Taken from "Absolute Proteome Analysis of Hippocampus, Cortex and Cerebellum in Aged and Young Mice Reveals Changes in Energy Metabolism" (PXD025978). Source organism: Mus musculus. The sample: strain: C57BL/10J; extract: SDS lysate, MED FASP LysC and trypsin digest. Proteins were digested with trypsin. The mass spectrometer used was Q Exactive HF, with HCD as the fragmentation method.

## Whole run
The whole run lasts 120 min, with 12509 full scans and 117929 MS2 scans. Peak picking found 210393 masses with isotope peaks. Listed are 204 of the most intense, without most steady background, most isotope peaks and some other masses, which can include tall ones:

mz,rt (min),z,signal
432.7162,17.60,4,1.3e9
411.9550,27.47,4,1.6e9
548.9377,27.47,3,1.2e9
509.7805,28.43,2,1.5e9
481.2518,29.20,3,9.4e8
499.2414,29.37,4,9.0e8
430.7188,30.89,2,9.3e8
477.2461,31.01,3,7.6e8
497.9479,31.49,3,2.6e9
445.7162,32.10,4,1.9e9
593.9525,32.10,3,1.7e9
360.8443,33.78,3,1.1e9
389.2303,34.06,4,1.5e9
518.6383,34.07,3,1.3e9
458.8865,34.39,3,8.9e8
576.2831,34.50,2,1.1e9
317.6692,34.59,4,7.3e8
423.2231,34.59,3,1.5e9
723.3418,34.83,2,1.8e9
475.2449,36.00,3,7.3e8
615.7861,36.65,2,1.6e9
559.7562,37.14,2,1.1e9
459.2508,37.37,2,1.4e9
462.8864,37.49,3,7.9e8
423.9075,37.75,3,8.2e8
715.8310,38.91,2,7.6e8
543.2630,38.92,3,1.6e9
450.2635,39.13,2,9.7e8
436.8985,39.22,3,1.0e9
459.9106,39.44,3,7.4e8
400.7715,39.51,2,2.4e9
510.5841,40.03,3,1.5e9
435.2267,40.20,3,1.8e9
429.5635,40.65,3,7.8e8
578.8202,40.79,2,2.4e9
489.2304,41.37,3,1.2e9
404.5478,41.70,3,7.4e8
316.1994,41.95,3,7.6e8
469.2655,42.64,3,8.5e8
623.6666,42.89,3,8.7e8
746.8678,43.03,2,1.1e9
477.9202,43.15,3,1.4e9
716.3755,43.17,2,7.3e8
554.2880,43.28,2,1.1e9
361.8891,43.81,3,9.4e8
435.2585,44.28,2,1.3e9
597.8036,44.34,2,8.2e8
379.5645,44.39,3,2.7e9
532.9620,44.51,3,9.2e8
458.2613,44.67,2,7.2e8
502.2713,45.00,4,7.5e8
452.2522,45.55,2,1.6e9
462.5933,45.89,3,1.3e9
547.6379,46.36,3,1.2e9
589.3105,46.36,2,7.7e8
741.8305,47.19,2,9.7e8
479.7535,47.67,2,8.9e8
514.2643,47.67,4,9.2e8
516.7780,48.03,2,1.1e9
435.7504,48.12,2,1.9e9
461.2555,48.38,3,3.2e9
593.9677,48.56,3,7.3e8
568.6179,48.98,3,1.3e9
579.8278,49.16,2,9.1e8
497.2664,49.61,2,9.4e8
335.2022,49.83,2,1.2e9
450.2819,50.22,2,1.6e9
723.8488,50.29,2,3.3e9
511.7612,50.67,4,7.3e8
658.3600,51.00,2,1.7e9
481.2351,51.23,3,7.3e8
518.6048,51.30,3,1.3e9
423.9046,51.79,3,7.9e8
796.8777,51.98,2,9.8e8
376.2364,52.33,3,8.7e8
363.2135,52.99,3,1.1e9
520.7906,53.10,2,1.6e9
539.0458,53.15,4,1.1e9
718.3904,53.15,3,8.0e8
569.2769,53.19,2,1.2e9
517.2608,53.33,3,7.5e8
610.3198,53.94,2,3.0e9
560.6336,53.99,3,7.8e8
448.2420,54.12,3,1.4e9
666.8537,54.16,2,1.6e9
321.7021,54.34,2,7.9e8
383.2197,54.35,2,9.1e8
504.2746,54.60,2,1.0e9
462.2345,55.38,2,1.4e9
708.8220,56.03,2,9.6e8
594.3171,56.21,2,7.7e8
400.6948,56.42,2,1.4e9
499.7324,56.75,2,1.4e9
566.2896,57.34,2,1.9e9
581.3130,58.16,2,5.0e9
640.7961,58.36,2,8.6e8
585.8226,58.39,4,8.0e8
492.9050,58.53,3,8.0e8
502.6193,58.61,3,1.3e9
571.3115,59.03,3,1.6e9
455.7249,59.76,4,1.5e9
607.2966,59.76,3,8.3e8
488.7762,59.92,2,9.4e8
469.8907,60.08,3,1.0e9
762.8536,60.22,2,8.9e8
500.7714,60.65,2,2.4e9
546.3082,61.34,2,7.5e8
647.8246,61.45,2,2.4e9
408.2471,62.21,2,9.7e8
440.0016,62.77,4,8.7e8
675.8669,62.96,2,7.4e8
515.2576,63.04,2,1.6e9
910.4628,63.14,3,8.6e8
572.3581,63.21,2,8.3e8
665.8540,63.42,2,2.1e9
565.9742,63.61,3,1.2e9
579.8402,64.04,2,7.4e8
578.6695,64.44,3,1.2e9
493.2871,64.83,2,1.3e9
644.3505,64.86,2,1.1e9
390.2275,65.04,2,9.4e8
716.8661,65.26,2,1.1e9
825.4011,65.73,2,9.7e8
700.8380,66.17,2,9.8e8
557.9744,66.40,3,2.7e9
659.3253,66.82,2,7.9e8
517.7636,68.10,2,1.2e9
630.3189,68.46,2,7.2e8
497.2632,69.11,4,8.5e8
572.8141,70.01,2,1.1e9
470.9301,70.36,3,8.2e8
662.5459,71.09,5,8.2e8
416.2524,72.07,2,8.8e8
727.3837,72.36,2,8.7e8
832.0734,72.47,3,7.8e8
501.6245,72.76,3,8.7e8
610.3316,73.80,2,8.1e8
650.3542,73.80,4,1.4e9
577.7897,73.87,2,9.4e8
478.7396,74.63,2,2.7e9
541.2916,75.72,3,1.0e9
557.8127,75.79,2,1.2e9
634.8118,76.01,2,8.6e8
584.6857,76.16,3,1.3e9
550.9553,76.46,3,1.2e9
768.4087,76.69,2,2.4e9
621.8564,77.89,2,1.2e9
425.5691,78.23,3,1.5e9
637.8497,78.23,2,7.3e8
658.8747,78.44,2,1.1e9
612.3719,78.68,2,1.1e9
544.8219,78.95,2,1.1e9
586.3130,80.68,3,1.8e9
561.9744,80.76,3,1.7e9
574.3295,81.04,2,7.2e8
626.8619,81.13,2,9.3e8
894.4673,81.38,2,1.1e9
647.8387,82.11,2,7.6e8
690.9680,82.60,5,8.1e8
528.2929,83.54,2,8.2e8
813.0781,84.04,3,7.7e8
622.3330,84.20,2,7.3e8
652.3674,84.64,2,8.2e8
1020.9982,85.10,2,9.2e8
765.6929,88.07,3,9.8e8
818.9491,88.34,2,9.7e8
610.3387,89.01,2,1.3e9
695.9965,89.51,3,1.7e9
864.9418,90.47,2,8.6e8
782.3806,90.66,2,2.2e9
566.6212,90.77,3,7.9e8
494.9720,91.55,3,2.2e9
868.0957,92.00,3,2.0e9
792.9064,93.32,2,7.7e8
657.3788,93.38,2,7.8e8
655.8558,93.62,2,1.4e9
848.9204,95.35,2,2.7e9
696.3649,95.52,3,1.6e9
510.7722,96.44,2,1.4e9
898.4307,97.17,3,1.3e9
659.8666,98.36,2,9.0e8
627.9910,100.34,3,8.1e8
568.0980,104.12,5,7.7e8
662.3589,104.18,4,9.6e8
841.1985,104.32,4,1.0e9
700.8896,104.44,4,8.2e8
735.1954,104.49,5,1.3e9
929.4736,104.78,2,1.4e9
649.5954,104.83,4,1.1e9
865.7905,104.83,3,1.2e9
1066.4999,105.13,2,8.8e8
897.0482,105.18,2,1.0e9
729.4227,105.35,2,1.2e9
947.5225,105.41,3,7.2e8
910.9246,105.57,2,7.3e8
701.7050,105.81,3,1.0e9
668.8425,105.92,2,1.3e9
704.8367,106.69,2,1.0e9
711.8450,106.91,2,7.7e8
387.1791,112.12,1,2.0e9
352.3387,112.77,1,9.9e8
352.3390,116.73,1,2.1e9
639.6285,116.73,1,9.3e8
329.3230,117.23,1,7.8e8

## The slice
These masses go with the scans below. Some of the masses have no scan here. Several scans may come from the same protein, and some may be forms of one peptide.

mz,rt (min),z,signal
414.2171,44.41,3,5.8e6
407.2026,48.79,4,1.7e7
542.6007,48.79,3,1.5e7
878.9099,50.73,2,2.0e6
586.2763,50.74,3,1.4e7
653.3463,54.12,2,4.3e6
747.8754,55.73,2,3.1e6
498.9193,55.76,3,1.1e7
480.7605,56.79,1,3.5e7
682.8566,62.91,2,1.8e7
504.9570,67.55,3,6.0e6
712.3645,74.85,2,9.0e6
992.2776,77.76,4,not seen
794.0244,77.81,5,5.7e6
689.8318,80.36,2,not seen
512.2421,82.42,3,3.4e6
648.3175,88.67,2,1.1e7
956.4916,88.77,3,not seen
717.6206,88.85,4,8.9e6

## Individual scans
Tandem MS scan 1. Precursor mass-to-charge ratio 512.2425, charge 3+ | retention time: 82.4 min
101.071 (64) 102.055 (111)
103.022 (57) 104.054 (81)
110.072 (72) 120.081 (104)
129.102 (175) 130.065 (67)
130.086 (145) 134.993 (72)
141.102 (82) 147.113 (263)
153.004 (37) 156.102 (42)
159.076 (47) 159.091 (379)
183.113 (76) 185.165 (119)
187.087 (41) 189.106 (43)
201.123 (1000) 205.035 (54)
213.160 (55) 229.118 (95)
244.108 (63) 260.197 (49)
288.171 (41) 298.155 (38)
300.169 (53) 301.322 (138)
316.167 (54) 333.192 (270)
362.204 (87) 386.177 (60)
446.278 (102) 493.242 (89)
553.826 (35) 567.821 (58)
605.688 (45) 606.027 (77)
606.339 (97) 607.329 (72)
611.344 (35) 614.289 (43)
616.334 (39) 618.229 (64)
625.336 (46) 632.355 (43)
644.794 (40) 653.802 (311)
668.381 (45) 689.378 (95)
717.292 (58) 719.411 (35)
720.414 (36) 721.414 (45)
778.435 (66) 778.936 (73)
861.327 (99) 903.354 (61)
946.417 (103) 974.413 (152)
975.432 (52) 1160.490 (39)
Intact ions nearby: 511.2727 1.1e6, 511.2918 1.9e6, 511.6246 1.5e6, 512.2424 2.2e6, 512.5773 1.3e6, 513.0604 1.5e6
Ranking:
  DLGRGDCEGWLWK, confident
Assigned peaks: 201.12 -> a(2)+ | 159.09 -> immonium W | 653.80 -> y(11)++ | 333.19 -> y(2)+ | 147.11 -> y(1)+ | 129.10 -> y(1)-H2O+ | 130.09 -> y(1)-NH3+ | 102.06 -> immonium E | 446.28 -> y(3)+ | 229.12 -> b(2)+ | 689.38 -> y(5)+ | 244.11 -> internal GW | 903.35 -> b(9)+ | 386.18 -> internal GRGD | 717.29 -> b(7)+ | 316.17 -> y(2)-NH3+ | 300.17 -> internal WL | 614.29 -> b(6)+ | 632.36 -> y(4)+ | 644.79 -> y(11)-H2O++

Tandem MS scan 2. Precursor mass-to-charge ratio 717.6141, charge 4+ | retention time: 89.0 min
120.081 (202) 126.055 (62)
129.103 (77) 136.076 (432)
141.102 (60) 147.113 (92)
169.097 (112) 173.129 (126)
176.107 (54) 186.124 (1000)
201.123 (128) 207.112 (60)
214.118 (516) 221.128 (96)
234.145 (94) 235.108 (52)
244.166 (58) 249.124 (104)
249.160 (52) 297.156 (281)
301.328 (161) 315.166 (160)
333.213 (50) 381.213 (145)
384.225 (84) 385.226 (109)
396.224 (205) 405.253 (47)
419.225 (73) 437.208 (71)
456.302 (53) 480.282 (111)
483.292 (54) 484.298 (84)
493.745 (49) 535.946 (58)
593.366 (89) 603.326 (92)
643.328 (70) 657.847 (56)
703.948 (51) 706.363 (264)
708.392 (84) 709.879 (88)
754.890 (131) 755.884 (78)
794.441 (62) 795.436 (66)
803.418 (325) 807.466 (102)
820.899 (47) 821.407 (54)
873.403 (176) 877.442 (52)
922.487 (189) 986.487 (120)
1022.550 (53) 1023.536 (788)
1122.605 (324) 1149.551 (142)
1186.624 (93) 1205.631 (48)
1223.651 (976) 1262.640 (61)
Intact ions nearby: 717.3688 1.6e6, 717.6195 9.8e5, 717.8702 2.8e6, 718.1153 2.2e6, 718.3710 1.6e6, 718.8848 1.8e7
Ranking:
  RDSSALQDLYIPPPPAEPYIPRDEK, fairly confident
Assigned peaks: 136.08 -> immonium Y | 803.42 -> y(14)++ | 706.36 -> y(12)++ | 873.40 -> b(8)+ | 1149.55 -> b(10)+ | 754.89 -> y(13)++ | 986.49 -> b(9)+ | 147.11 -> y(1)+ | 129.10 -> y(1)-H2O+ | 437.21 -> b(8)++ | 1262.64 -> b(11)+ | 535.95 -> y(14)+++ | 493.75 -> b(9)++

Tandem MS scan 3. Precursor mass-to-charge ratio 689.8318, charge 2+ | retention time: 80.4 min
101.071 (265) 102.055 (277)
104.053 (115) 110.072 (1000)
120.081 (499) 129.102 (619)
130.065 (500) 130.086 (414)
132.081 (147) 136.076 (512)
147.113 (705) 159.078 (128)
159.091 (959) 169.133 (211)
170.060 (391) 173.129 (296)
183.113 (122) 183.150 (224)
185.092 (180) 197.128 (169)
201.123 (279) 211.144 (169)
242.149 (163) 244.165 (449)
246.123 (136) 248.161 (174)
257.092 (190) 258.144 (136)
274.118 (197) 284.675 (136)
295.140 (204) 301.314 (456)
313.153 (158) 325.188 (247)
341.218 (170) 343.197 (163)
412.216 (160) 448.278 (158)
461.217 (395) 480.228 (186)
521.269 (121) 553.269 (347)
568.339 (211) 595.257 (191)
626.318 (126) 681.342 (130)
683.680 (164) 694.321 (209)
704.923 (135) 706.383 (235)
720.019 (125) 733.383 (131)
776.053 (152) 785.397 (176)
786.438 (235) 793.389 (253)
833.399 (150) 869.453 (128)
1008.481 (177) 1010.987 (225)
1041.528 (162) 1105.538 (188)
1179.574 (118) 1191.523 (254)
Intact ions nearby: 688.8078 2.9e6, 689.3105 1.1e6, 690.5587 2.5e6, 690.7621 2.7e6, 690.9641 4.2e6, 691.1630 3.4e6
Ranking:
  WSPSQVVDWM(ox)K, fairly confident
Assigned peaks: 159.09 -> immonium W | 147.11 -> y(1)+ | 129.10 -> y(1)-H2O+ | 130.09 -> y(1)-NH3+ | 553.27 -> y(9)++ | 101.07 -> immonium Q | 793.39 -> y(6)+ | 694.32 -> y(5)+ | 274.12 -> b(2)+ | 595.26 -> y(4)+ | 1105.54 -> y(9)+ | 480.23 -> y(3)+ | 1008.48 -> y(8)+ | 1041.53 -> y(9)-CH4SO+ | 412.22 -> internal PSQV | 246.12 -> a(2)+ | 626.32 -> internal PSQVVD | 521.27 -> y(9)-CH4SO++ | 104.05 -> immonium M

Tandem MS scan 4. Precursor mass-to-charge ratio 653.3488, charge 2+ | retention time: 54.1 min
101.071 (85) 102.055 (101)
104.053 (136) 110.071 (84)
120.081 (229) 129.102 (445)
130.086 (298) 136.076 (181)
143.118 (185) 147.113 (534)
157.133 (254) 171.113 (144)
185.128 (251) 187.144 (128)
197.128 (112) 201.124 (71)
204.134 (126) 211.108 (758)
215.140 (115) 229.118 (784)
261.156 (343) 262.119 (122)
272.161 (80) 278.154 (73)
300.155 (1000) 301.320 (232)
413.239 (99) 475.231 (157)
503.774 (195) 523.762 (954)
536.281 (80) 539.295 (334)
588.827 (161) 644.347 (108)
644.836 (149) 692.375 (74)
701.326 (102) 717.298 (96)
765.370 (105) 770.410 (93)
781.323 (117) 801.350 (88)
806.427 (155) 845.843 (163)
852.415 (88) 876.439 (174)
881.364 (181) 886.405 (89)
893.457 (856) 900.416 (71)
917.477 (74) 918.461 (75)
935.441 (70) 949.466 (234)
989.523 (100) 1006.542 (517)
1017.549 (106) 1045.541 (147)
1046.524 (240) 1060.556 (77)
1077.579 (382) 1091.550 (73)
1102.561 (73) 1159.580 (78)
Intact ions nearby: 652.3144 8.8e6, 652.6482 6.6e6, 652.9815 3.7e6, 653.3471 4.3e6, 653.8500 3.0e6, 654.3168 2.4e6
Ranking:
  (ac)-SVALSNRFQGGK, confident
Assigned peaks: 300.16 -> b(3)+ | 893.46 -> y(8)+ | 229.12 -> b(2)+ | 211.11 -> b(2)-H2O+ | 147.11 -> y(1)+ | 1006.54 -> y(9)+ | 129.10 -> y(1)-H2O+ | 1077.58 -> y(10)+ | 261.16 -> y(3)+ | 539.30 -> y(10)++ | 130.09 -> y(1)-NH3+ | 157.13 -> internal AL-CO | 185.13 -> internal AL | 120.08 -> immonium F | 503.77 -> y(9)++ | 143.12 -> internal VA-CO | 876.44 -> y(8)-NH3+ | 588.83 -> y(11)++ | 806.43 -> y(7)+ | 644.84 -> parent-NH3++ | 1045.54 -> b(9)+ | 171.11 -> internal VA | 204.13 -> y(2)+ | 644.35 -> parent-H2O++ | 1017.55 -> a(9)+ | 102.06 -> a(1)+ | 989.52 -> y(9)-NH3+ | 413.24 -> b(4)+ | 770.41 -> b(7)+ | 101.07 -> immonium Q | 272.16 -> a(3)+ | 536.28 -> y(5)+ | 1159.58 -> b(11)+ | 1060.56 -> y(10)-NH3+ | 917.48 -> b(8)+ | 1102.56 -> b(10)+ | 201.12 -> a(2)+

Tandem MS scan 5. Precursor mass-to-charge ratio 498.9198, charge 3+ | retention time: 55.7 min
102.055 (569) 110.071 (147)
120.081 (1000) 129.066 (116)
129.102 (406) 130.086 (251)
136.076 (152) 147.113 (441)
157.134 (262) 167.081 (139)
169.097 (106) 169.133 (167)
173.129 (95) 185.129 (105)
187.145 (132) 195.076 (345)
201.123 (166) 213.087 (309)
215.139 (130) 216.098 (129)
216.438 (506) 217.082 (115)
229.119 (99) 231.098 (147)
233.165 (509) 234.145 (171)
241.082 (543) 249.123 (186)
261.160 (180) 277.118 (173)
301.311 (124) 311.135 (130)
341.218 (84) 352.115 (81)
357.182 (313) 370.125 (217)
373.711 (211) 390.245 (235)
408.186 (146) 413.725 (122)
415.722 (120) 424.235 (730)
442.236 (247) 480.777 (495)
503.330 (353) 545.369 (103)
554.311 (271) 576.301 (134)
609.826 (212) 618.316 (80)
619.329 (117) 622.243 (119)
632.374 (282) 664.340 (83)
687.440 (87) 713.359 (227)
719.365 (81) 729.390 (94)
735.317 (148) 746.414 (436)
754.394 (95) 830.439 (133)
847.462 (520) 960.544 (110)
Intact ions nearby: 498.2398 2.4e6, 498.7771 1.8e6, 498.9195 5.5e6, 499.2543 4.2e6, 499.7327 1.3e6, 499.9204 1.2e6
Ranking:
  EEEFLTNELSRK, confident
Assigned peaks: 120.08 -> immonium F | 424.24 -> y(7)++ | 102.06 -> a(1)+ | 241.08 -> b(2)-H2O+ | 847.46 -> y(7)+ | 233.17 -> internal FL-CO | 480.78 -> y(8)++ | 147.11 -> y(1)+ | 746.41 -> y(6)+ | 129.10 -> y(1)-H2O+ | 503.33 -> y(4)+ | 632.37 -> y(5)+ | 554.31 -> y(9)++ | 130.09 -> y(1)-NH3+ | 390.25 -> y(3)+ | 370.13 -> b(3)-H2O+ | 609.83 -> y(10)-H2O++ | 373.71 -> y(6)++ | 249.12 -> internal EF-CO | 261.16 -> internal FL | 277.12 -> internal EF | 201.12 -> internal LS | 231.10 -> a(2)+ | 830.44 -> y(7)-NH3+ | 187.15 -> internal LT-CO | 215.14 -> internal LT | 216.10 -> internal TN | 415.72 -> y(7)-NH3++ | 960.54 -> y(8)+ | 173.13 -> internal LS-CO | 729.39 -> y(6)-NH3+

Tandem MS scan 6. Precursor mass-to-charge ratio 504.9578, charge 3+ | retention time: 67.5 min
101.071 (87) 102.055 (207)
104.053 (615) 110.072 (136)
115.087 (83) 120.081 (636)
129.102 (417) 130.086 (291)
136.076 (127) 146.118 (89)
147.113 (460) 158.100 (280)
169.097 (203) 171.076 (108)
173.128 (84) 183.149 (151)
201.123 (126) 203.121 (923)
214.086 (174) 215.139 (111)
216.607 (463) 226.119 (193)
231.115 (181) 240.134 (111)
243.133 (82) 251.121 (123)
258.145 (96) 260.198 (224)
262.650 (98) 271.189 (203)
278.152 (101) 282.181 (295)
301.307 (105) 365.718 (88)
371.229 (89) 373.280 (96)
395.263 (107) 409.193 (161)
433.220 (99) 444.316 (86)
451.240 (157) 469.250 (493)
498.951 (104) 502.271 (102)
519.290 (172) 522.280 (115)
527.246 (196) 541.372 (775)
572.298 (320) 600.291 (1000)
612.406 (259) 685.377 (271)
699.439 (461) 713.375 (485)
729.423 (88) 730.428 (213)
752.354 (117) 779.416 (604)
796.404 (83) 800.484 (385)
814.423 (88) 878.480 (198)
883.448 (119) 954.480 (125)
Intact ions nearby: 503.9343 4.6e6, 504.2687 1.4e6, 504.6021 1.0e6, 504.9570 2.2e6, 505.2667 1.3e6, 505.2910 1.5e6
Ranking:
  RPQSMLTSAPALLK, confident
Assigned peaks: 600.29 -> b(5)+ | 541.37 -> y(5)+ | 104.05 -> immonium M | 469.25 -> b(4)+ | 713.38 -> b(6)+ | 699.44 -> y(7)+ | 147.11 -> y(1)+ | 129.10 -> y(1)-H2O+ | 800.48 -> y(8)+ | 572.30 -> a(5)+ | 282.18 -> internal PAL | 130.09 -> y(1)-NH3+ | 685.38 -> a(6)+ | 612.41 -> y(6)+ | 260.20 -> y(2)+ | 271.19 -> y(5)++ | 169.10 -> internal AP | 226.12 -> internal PQ | 954.48 -> b(9)-H2O+ | 883.45 -> b(8)-H2O+ | 215.14 -> internal LT | 240.13 -> internal APA | 395.26 -> internal PALL | 498.95 -> parent-H2O+++ | 373.28 -> y(3)+ | 814.42 -> b(7)+ | 101.07 -> immonium Q | 444.32 -> y(4)+ | 796.40 -> b(7)-H2O+
Likely interfering peptide: MVGTVIMMK/2 at m/z 505.27, with 231.12 -> b(2)+ | 278.15 -> y(2)+ | 409.19 -> y(3)+ | 522.28 -> y(4)+ | 779.42 -> y(7)+ | 878.48 -> y(8)+

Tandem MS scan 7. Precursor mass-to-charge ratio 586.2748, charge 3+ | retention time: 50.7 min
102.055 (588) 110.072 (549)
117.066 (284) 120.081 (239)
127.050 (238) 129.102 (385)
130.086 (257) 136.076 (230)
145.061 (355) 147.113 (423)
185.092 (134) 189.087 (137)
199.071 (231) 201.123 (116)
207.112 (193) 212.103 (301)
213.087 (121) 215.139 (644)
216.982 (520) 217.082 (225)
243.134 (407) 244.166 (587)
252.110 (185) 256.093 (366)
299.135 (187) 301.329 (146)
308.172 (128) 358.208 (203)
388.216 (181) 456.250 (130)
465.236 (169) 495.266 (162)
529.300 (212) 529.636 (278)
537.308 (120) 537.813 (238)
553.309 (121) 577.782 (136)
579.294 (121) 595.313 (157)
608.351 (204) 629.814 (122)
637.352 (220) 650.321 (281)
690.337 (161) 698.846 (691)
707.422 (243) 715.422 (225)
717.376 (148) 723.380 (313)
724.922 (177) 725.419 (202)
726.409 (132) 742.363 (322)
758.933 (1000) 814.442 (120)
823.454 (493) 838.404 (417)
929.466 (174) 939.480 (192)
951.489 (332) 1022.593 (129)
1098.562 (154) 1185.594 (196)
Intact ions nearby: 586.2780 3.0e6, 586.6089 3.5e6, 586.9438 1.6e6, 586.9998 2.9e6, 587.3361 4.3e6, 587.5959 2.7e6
Ranking:
  GSESPNSFLDQEYRK, confident
Assigned peaks: 698.85 -> y(11)++ | 102.06 -> immonium E | 147.11 -> y(1)+ | 838.40 -> y(6)+ | 129.10 -> y(1)-H2O+ | 256.09 -> b(3)-H2O+ | 145.06 -> b(2)+ | 951.49 -> y(7)+ | 742.36 -> y(12)++ | 723.38 -> y(5)+ | 117.07 -> a(2)+ | 650.32 -> y(10)++ | 130.09 -> y(1)-NH3+ | 120.08 -> immonium F | 127.05 -> b(2)-H2O+ | 136.08 -> immonium Y | 1185.59 -> y(9)+ | 299.14 -> internal SPN | 690.34 -> y(11)-NH3++ | 1098.56 -> y(8)+

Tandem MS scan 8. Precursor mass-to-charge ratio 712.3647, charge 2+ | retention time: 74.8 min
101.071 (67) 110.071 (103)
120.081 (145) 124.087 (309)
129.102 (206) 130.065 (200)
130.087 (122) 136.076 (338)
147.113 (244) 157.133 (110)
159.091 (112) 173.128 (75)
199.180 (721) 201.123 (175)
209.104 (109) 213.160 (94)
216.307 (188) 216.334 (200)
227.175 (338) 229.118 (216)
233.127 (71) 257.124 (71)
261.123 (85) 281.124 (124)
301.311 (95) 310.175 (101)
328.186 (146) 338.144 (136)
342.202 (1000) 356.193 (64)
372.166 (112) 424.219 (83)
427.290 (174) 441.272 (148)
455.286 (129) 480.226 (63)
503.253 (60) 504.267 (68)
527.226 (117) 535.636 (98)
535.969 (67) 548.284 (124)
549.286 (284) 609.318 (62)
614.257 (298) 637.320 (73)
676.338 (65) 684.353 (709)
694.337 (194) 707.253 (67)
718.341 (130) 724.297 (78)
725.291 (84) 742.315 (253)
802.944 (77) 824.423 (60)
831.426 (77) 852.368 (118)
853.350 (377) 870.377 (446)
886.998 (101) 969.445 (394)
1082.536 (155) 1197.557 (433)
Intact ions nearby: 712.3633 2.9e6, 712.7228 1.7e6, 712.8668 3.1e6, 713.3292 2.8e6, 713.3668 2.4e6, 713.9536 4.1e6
Ranking:
  LLDLVQQSCNYK, confident
Assigned peaks: 342.20 -> b(3)+ | 199.18 -> a(2)+ | 870.38 -> y(7)+ | 1197.56 -> y(10)+ | 969.45 -> y(8)+ | 853.35 -> y(7)-NH3+ | 227.18 -> b(2)+ | 136.08 -> immonium Y | 614.26 -> y(5)+ | 742.32 -> y(6)+ | 147.11 -> y(1)+ | 229.12 -> internal LD | 129.10 -> y(1)-H2O+ | 201.12 -> internal LD-CO | 427.29 -> a(4)+ | 1082.54 -> y(9)+ | 441.27 -> internal LDLV | 328.19 -> internal DLV | 455.29 -> b(4)+ | 130.09 -> y(1)-NH3+ | 852.37 -> y(7)-H2O+ | 527.23 -> y(4)+ | 310.18 -> y(2)+ | 213.16 -> internal LV | 725.29 -> y(6)-NH3+ | 424.22 -> y(3)+ | 257.12 -> internal QQ | 101.07 -> immonium Q | 356.19 -> internal VQQ

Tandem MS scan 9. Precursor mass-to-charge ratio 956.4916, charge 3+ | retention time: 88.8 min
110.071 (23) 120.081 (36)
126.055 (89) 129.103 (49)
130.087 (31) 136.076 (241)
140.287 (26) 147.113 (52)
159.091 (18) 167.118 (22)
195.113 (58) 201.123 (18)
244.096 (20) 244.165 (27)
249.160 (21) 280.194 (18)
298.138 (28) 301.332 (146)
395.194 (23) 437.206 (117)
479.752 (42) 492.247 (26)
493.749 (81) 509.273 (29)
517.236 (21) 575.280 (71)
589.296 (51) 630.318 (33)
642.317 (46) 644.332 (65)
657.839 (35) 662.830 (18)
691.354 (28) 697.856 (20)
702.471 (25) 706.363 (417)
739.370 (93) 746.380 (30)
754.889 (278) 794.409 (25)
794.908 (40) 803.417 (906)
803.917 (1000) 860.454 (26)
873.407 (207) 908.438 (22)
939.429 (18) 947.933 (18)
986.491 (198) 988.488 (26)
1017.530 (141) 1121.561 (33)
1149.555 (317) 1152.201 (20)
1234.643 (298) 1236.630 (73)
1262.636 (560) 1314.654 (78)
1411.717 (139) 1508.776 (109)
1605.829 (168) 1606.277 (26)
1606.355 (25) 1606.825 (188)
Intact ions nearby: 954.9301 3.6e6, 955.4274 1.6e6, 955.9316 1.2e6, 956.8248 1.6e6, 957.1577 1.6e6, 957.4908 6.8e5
Same neutral mass as scan 2, in a different charge state and at about the same time. Recurring here: that scan's b(9)+, b(9)++, b(10)+, b(11)+, y(1)+, y(12)++, y(13)++ and y(14)++.
Ranking:
  RDSSALQDLYIPPPPAEPYIPRDEK, confident
Assigned peaks: 803.92 -> y(14)++ M+1 | 803.42 -> y(14)++ | 1262.64 -> b(11)+ | 706.36 -> y(12)++ | 1149.56 -> b(10)+ | 1234.64 -> a(11)+ | 754.89 -> y(13)++ | 136.08 -> immonium Y | 873.41 -> b(8)+ | 986.49 -> b(9)+ | 1606.83 -> y(14)+ M+1 | 1605.83 -> y(14)+ | 1017.53 -> y(8)+ | 1411.72 -> y(12)+ | 437.21 -> b(8)++ | 1508.78 -> y(13)+ | 493.75 -> b(9)++ | 1314.65 -> y(11)+ | 575.28 -> b(10)++ | 644.33 -> y(5)+ | 195.11 -> internal PP | 147.11 -> y(1)+ | 589.30 -> internal PPPPAE | 129.10 -> y(1)-H2O+ | 794.91 -> y(14)-NH3++ | 657.84 -> y(11)++ | 630.32 -> b(6)+ | 1121.56 -> a(10)+ | 130.09 -> y(1)-NH3+ | 746.38 -> y(13)-NH3++ | 509.27 -> y(8)++ | 298.14 -> internal PAE | 492.25 -> internal PPPAE | 794.41 -> y(14)-H2O++ | 395.19 -> internal PPAE | 167.12 -> internal PP-CO | 517.24 -> b(5)+ | 697.86 -> y(12)-NH3++

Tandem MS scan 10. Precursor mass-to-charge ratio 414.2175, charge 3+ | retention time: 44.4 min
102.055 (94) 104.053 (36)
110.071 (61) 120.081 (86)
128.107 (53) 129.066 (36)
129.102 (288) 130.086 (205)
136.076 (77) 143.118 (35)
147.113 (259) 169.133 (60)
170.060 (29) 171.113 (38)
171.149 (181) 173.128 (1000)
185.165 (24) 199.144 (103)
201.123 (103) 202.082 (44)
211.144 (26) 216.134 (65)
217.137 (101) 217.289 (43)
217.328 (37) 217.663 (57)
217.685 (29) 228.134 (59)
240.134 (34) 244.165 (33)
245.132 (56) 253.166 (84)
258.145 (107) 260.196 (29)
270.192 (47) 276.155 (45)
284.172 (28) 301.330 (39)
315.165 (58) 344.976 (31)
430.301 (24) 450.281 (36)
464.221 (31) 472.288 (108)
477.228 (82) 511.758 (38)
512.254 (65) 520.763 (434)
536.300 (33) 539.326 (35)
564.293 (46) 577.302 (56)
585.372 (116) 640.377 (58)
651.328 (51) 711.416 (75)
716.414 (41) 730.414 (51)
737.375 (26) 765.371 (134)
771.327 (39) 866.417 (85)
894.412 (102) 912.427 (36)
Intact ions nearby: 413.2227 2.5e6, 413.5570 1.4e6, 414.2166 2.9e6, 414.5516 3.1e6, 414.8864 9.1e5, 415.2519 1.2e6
Ranking:
  SLLRYMSNEK, confident
Assigned peaks: 173.13 -> a(2)+ | 520.76 -> y(8)++ | 129.10 -> y(1)-H2O+ | 147.11 -> y(1)+ | 130.09 -> y(1)-NH3+ | 258.15 -> y(2)-H2O+ | 201.12 -> b(2)+ | 102.06 -> immonium E | 477.23 -> y(4)+ | 136.08 -> immonium Y | 512.25 -> y(8)-NH3++ | 577.30 -> y(9)++ | 270.19 -> internal LR | 564.29 -> internal LRYM | 276.16 -> y(2)+ | 202.08 -> internal SN | 771.33 -> y(6)+ | 511.76 -> y(8)-H2O++ | 104.05 -> immonium M | 464.22 -> y(7)++

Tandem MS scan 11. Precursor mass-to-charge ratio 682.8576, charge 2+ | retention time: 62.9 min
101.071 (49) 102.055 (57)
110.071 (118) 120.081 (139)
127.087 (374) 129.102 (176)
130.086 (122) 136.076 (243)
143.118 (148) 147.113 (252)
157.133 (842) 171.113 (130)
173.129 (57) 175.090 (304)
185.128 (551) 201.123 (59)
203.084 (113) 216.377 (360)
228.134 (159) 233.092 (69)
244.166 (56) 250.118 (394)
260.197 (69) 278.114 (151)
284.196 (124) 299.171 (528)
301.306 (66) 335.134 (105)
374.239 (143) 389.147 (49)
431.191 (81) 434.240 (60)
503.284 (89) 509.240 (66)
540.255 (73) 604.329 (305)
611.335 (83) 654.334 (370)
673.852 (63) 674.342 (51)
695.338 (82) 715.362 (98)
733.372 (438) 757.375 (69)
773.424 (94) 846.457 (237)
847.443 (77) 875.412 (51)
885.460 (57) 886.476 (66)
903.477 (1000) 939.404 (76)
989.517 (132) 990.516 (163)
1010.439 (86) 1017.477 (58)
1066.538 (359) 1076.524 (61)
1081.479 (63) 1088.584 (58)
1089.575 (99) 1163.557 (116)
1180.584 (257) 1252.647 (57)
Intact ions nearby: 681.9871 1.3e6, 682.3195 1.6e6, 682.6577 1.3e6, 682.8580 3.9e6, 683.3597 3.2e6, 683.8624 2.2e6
Ranking:
  ALNYGLETENLK, confident
Assigned peaks: 903.48 -> y(8)+ | 157.13 -> a(2)+ | 185.13 -> b(2)+ | 299.17 -> b(3)+ | 733.37 -> y(6)+ | 250.12 -> internal NY-CO | 1066.54 -> y(9)+ | 604.33 -> y(5)+ | 1180.58 -> y(10)+ | 147.11 -> y(1)+ | 136.08 -> immonium Y | 846.46 -> y(7)+ | 129.10 -> y(1)-H2O+ | 228.13 -> internal LN | 278.11 -> internal NY | 143.12 -> internal GL-CO | 374.24 -> y(3)+ | 171.11 -> internal GL | 130.09 -> y(1)-NH3+ | 1163.56 -> y(10)-NH3+ | 335.13 -> internal NYG | 715.36 -> y(6)-H2O+ | 503.28 -> y(4)+ | 260.20 -> y(2)+ | 673.85 -> parent-H2O++ | 102.06 -> immonium E | 885.46 -> y(8)-H2O+ | 674.34 -> parent-NH3++

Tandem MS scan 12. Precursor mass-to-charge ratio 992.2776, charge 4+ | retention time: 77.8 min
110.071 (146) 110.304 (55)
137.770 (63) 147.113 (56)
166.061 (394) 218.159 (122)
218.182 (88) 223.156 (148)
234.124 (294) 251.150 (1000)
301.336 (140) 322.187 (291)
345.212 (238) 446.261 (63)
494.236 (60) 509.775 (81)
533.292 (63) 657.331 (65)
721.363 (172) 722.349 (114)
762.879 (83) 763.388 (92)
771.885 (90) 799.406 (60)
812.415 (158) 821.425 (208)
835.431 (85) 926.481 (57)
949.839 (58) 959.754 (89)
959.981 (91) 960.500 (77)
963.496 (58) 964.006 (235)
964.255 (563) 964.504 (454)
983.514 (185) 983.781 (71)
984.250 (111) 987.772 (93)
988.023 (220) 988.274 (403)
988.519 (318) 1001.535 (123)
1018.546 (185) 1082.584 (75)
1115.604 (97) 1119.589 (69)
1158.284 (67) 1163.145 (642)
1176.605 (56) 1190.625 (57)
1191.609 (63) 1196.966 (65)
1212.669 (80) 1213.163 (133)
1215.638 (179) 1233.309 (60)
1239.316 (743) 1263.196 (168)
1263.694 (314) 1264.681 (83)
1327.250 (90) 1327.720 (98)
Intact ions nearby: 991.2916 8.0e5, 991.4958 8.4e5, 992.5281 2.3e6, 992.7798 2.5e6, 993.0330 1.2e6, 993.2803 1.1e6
Ranking:
  IHAGDEVIQVNHQTVPLIPRSPTSSVATPSSTISTPTK, confident
Assigned peaks: 251.15 -> b(2)+ | 1239.32 -> y(36)+++ | 1163.15 -> y(23)++ | 964.26 -> y(37)++++ M+1 | 964.50 -> y(37)++++ M+2 | 988.27 -> parent-NH3++++ M+1 | 988.52 -> parent-NH3++++ M+2 | 1263.69 -> y(25)++ M+1 | 322.19 -> b(3)+ | 345.21 -> y(3)+ | 964.01 -> y(37)++++ | 988.02 -> parent-NH3++++ | 821.43 -> b(15)++ | 983.51 -> b(28)+++ | 1018.55 -> y(10)+ | 1215.64 -> y(35)+++ | 721.36 -> b(13)++ | 1263.20 -> y(25)++ | 812.42 -> b(15)-H2O++ | 223.16 -> a(2)+ | 110.07 -> immonium H | 1213.16 -> y(24)++ M+1 | 1001.54 -> y(20)++ | 722.35 -> b(7)+ | 987.77 -> parent-H2O++++ | 763.39 -> b(14)-H2O++ M+1 | 771.89 -> b(14)++ | 835.43 -> b(8)+ | 762.88 -> b(14)-H2O++ | 509.78 -> y(10)++ | 1212.67 -> y(24)++ | 1119.59 -> y(11)+ | 1158.28 -> y(33)+++ | 657.33 -> b(12)++ | 446.26 -> y(4)+ | 533.29 -> y(5)+ | 494.24 -> b(5)+ | 949.84 -> b(27)+++ | 963.50 -> b(9)+ | 926.48 -> b(17)++ | 1190.63 -> y(12)+ | 147.11 -> y(1)+ | 1176.61 -> b(11)+

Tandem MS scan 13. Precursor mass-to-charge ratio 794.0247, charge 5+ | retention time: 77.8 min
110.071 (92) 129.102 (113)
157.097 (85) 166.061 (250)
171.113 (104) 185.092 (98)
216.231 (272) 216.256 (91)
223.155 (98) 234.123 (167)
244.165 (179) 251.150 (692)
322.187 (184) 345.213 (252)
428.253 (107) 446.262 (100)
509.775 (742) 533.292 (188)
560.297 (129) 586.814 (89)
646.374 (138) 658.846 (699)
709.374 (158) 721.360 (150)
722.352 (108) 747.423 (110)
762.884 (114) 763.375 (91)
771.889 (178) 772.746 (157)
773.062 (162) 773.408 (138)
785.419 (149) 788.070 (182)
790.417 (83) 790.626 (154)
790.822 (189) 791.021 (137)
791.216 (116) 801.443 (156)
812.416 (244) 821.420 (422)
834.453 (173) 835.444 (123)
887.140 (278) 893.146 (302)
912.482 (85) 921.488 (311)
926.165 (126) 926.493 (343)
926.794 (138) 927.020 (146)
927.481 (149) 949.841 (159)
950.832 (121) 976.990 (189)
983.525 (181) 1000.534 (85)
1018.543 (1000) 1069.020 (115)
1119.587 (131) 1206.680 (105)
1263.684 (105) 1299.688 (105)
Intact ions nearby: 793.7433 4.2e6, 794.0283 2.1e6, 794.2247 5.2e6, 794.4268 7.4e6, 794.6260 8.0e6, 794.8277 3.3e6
The same neutral mass as scan 12, at another charge and at about the same time. Shared peaks include that scan's b(27)+++, b(28)+++, y(3)+, y(4)+, y(5)+, y(10)+, y(10)++ and y(11)+.
Ranking:
  IHAGDEVIQVNHQTVPLIPRSPTSSVATPSSTISTPTK, confident
Assigned peaks: 1018.54 -> y(10)+ | 509.78 -> y(10)++ | 251.15 -> b(2)+ | 821.42 -> b(15)++ | 926.49 -> b(17)++ | 921.49 -> y(9)+ | 893.15 -> b(25)+++ | 345.21 -> y(3)+ | 812.42 -> b(15)-H2O++ | 790.82 -> parent-NH3^5 M+1 | 533.29 -> y(5)+ | 322.19 -> b(3)+ | 983.53 -> b(28)+++ | 771.89 -> b(14)++ | 834.45 -> y(8)+ | 949.84 -> b(27)+++ | 801.44 -> b(22)+++ | 790.63 -> parent-NH3^5 | 721.36 -> b(13)++ | 646.37 -> y(6)+ | 791.02 -> parent-NH3^5 M+2 | 1119.59 -> y(11)+ | 560.30 -> y(11)++ | 926.17 -> b(26)+++ | 791.22 -> parent-NH3^5 M+3 | 762.88 -> b(14)-H2O++ | 129.10 -> y(1)-H2O+ | 747.42 -> y(7)+ | 722.35 -> b(7)+ | 428.25 -> y(4)-H2O+ | 171.11 -> internal VA | 446.26 -> y(4)+ | 223.16 -> a(2)+ | 185.09 -> internal SP | 110.07 -> immonium H | 763.38 -> b(14)-NH3++ | 586.81 -> y(12)-H2O++ | 157.10 -> internal SP-CO | 1000.53 -> y(10)-H2O+ | 790.42 -> parent-H2O^5

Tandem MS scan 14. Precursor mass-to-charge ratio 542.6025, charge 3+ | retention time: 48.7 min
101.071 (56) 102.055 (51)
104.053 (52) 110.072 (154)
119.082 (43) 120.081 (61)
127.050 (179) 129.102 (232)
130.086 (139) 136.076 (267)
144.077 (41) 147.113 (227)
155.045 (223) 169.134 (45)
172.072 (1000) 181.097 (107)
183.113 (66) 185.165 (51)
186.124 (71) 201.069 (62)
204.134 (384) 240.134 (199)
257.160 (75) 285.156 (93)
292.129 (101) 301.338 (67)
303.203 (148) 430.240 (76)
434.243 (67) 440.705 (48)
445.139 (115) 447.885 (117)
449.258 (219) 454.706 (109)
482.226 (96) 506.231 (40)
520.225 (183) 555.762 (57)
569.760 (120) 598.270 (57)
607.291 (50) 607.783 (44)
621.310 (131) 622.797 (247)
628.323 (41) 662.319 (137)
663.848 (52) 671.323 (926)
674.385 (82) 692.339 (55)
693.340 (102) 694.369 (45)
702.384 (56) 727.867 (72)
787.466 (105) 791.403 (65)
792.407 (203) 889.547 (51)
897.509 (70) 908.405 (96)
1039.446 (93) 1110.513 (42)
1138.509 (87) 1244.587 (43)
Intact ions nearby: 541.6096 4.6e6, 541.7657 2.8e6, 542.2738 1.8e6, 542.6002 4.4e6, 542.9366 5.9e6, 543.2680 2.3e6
Ranking:
  GNLPCEDLRGHMVGK, confident
Assigned peaks: 172.07 -> b(2)+ | 671.32 -> y(12)++ | 204.13 -> y(2)+ | 622.80 -> y(11)++ | 129.10 -> y(1)-H2O+ | 147.11 -> y(1)+ | 155.05 -> b(2)-NH3+ | 449.26 -> y(8)++ | 110.07 -> immonium H | 303.20 -> y(3)+ | 130.09 -> y(1)-NH3+ | 662.32 -> y(12)-H2O++ | 447.89 -> y(12)+++ | 445.14 -> internal PCED | 482.23 -> internal RGHM | 285.16 -> b(3)+ | 257.16 -> a(3)+ | 727.87 -> y(13)++ | 186.12 -> y(2)-H2O+ | 897.51 -> y(8)+ | 434.24 -> y(4)+ | 201.07 -> internal PC | 104.05 -> immonium M | 102.06 -> immonium E | 1244.59 -> y(11)+ | 628.32 -> y(6)+ | 144.08 -> a(2)+

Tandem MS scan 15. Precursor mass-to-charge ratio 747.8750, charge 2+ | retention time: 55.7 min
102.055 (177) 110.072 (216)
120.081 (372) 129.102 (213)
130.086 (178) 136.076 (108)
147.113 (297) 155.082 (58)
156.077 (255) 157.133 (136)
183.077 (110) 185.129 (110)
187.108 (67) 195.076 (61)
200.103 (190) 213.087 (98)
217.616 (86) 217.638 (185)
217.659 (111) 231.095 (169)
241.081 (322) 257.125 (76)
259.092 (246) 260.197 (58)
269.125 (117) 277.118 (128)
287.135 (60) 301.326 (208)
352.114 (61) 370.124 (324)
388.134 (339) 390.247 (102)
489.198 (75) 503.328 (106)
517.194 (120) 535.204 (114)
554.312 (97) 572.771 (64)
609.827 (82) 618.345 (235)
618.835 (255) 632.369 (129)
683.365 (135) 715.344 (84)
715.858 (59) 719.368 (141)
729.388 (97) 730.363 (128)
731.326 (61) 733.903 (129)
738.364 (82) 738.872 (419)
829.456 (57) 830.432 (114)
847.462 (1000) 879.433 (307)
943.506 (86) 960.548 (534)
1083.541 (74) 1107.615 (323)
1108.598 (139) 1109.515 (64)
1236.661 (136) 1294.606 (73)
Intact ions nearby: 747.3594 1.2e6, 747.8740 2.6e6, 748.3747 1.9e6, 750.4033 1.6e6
Same neutral mass as scan 5, at another charge and at about the same time. Shared peaks include that scan's y(1)+, y(3)+, y(4)+, y(5)+, y(7)+, y(8)+ and y(9)++.
Ranking:
  EEEFLTNELSRK, confident
Assigned peaks: 847.46 -> y(7)+ | 960.55 -> y(8)+ | 738.87 -> parent-H2O++ | 120.08 -> immonium F | 388.13 -> b(3)+ | 370.12 -> b(3)-H2O+ | 1107.62 -> y(9)+ | 241.08 -> b(2)-H2O+ | 147.11 -> y(1)+ | 618.84 -> y(10)++ | 259.09 -> b(2)+ | 129.10 -> y(1)-H2O+ | 130.09 -> y(1)-NH3+ | 102.06 -> a(1)+ | 231.10 -> a(2)+ | 1236.66 -> y(10)+ | 632.37 -> y(5)+ | 277.12 -> internal EF | 517.19 -> b(4)-H2O+ | 535.20 -> b(4)+ | 830.43 -> y(7)-NH3+ | 503.33 -> y(4)+ | 390.25 -> y(3)+ | 554.31 -> y(9)++ | 729.39 -> y(6)-NH3+ | 609.83 -> y(10)-H2O++ | 731.33 -> b(6)-H2O+ | 829.46 -> y(7)-H2O+

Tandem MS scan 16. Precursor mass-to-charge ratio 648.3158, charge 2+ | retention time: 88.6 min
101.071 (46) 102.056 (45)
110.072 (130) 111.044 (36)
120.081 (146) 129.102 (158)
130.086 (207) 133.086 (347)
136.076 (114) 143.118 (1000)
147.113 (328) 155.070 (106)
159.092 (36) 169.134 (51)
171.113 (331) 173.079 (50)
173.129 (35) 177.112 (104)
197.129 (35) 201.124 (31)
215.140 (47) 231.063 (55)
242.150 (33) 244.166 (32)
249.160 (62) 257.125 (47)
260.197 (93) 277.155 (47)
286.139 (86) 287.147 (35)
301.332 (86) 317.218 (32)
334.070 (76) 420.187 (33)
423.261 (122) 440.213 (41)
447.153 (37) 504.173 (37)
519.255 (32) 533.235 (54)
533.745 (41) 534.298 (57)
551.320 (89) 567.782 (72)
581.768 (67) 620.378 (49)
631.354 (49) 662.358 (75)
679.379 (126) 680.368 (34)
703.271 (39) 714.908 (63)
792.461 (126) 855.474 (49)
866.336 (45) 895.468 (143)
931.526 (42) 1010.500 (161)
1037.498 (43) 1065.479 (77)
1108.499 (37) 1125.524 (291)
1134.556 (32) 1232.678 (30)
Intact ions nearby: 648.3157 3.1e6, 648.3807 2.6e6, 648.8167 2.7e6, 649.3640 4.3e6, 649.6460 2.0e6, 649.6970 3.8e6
Ranking:
  GLDDCLQQYIK, confident
Assigned peaks: 143.12 -> a(2)+ | 171.11 -> b(2)+ | 147.11 -> y(1)+ | 1125.52 -> y(9)+ | 130.09 -> y(1)-NH3+ | 1010.50 -> y(8)+ | 129.10 -> y(1)-H2O+ | 895.47 -> y(7)+ | 679.38 -> y(5)+ | 792.46 -> y(6)+ | 423.26 -> y(3)+ | 136.08 -> immonium Y | 260.20 -> y(2)+ | 551.32 -> y(4)+ | 286.14 -> b(3)+ | 334.07 -> internal DDC | 662.36 -> y(5)-NH3+ | 249.16 -> internal YI-CO | 534.30 -> y(4)-NH3+ | 231.06 -> internal DD | 277.16 -> internal YI | 257.13 -> internal QQ | 101.07 -> immonium Q | 447.15 -> internal LDDC | 1108.50 -> y(9)-NH3+ | 504.17 -> b(5)+ | 242.15 -> internal LQ | 420.19 -> internal QQY

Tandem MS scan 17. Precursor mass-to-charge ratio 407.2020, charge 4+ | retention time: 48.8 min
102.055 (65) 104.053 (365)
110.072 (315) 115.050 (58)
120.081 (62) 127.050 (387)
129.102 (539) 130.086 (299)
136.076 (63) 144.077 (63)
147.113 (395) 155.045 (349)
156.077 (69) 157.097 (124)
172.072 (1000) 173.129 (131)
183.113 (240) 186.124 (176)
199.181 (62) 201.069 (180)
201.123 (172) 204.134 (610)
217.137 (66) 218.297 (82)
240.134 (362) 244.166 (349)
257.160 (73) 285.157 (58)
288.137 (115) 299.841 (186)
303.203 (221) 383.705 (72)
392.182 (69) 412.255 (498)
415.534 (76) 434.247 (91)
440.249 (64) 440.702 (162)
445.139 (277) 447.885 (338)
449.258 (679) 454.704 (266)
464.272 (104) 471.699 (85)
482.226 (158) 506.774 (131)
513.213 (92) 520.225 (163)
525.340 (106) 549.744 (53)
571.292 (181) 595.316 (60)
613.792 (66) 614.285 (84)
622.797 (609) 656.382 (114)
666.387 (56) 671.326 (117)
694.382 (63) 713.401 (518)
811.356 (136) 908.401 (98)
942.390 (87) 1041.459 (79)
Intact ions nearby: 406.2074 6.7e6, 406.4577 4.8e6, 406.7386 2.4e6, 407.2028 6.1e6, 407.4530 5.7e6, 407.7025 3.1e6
The same neutral mass as scan 14, in a different charge state and at about the same time. Recurring here: that scan's y(1)+, y(2)+, y(3)+, y(4)+, y(8)++, y(11)++, y(12)++ and y(12)+++.
Ranking:
  GNLPCEDLRGHMVGK, confident
Assigned peaks: 172.07 -> b(2)+ | 449.26 -> y(8)++ | 204.13 -> y(2)+ | 622.80 -> y(11)++ | 129.10 -> y(1)-H2O+ | 147.11 -> y(1)+ | 104.05 -> immonium M | 155.05 -> b(2)-NH3+ | 447.89 -> y(12)+++ | 110.07 -> immonium H | 130.09 -> y(1)-NH3+ | 445.14 -> internal PCED | 303.20 -> y(3)+ | 299.84 -> y(8)+++ | 201.07 -> internal PC | 186.12 -> y(2)-H2O+ | 482.23 -> internal RGHM | 506.77 -> y(9)++ | 157.10 -> internal VG | 671.33 -> y(12)++ | 288.14 -> internal MVG | 464.27 -> internal LRGH | 434.25 -> y(4)+ | 614.29 -> y(11)-NH3++ | 415.53 -> y(11)+++ | 257.16 -> a(3)+ | 613.79 -> y(11)-H2O++ | 102.06 -> immonium E | 144.08 -> a(2)+ | 285.16 -> b(3)+

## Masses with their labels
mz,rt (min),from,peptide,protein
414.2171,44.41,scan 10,SLLRYMSNEK,Cnksr2
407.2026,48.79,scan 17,GNLPCEDLRGHMVGK,Cnksr2
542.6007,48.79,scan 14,GNLPCEDLRGHMVGK,Cnksr2
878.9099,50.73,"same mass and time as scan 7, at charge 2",GSESPNSFLDQEYRK,Cnksr2
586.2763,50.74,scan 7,GSESPNSFLDQEYRK,Cnksr2
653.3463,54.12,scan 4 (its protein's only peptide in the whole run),(ac)-SVALSNRFQGGK,Aif1l (rests on one peptide)
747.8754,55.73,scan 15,EEEFLTNELSRK,Ccdc6
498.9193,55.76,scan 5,EEEFLTNELSRK,Ccdc6
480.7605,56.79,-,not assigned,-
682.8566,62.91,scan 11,ALNYGLETENLK,Cnksr2
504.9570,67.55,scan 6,RPQSMLTSAPALLK,Cnksr2
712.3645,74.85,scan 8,LLDLVQQSCNYK,Snu13
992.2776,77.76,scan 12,IHAGDEVIQVNHQTVPLIPRSPTSSVATPSSTISTPTK,a variant or close relative of Cnksr2
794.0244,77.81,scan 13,IHAGDEVIQVNHQTVPLIPRSPTSSVATPSSTISTPTK,a variant or close relative of Cnksr2
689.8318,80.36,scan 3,WSPSQVVDWM(ox)K,Cnksr2
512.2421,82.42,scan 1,DLGRGDCEGWLWK,Cnksr2
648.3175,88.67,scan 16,GLDDCLQQYIK,Cnksr2
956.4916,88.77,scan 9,RDSSALQDLYIPPPPAEPYIPRDEK,Cnksr2
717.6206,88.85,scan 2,RDSSALQDLYIPPPPAEPYIPRDEK,Cnksr2

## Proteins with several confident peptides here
- Scans 1, 2, 3, 6, 7, 9, 10, 11, 12, 13, 14, 16 and 17: 10 peptides of Connector enhancer of kinase suppressor of ras 2 (Cnksr2, Q80YA9) or of its close relatives.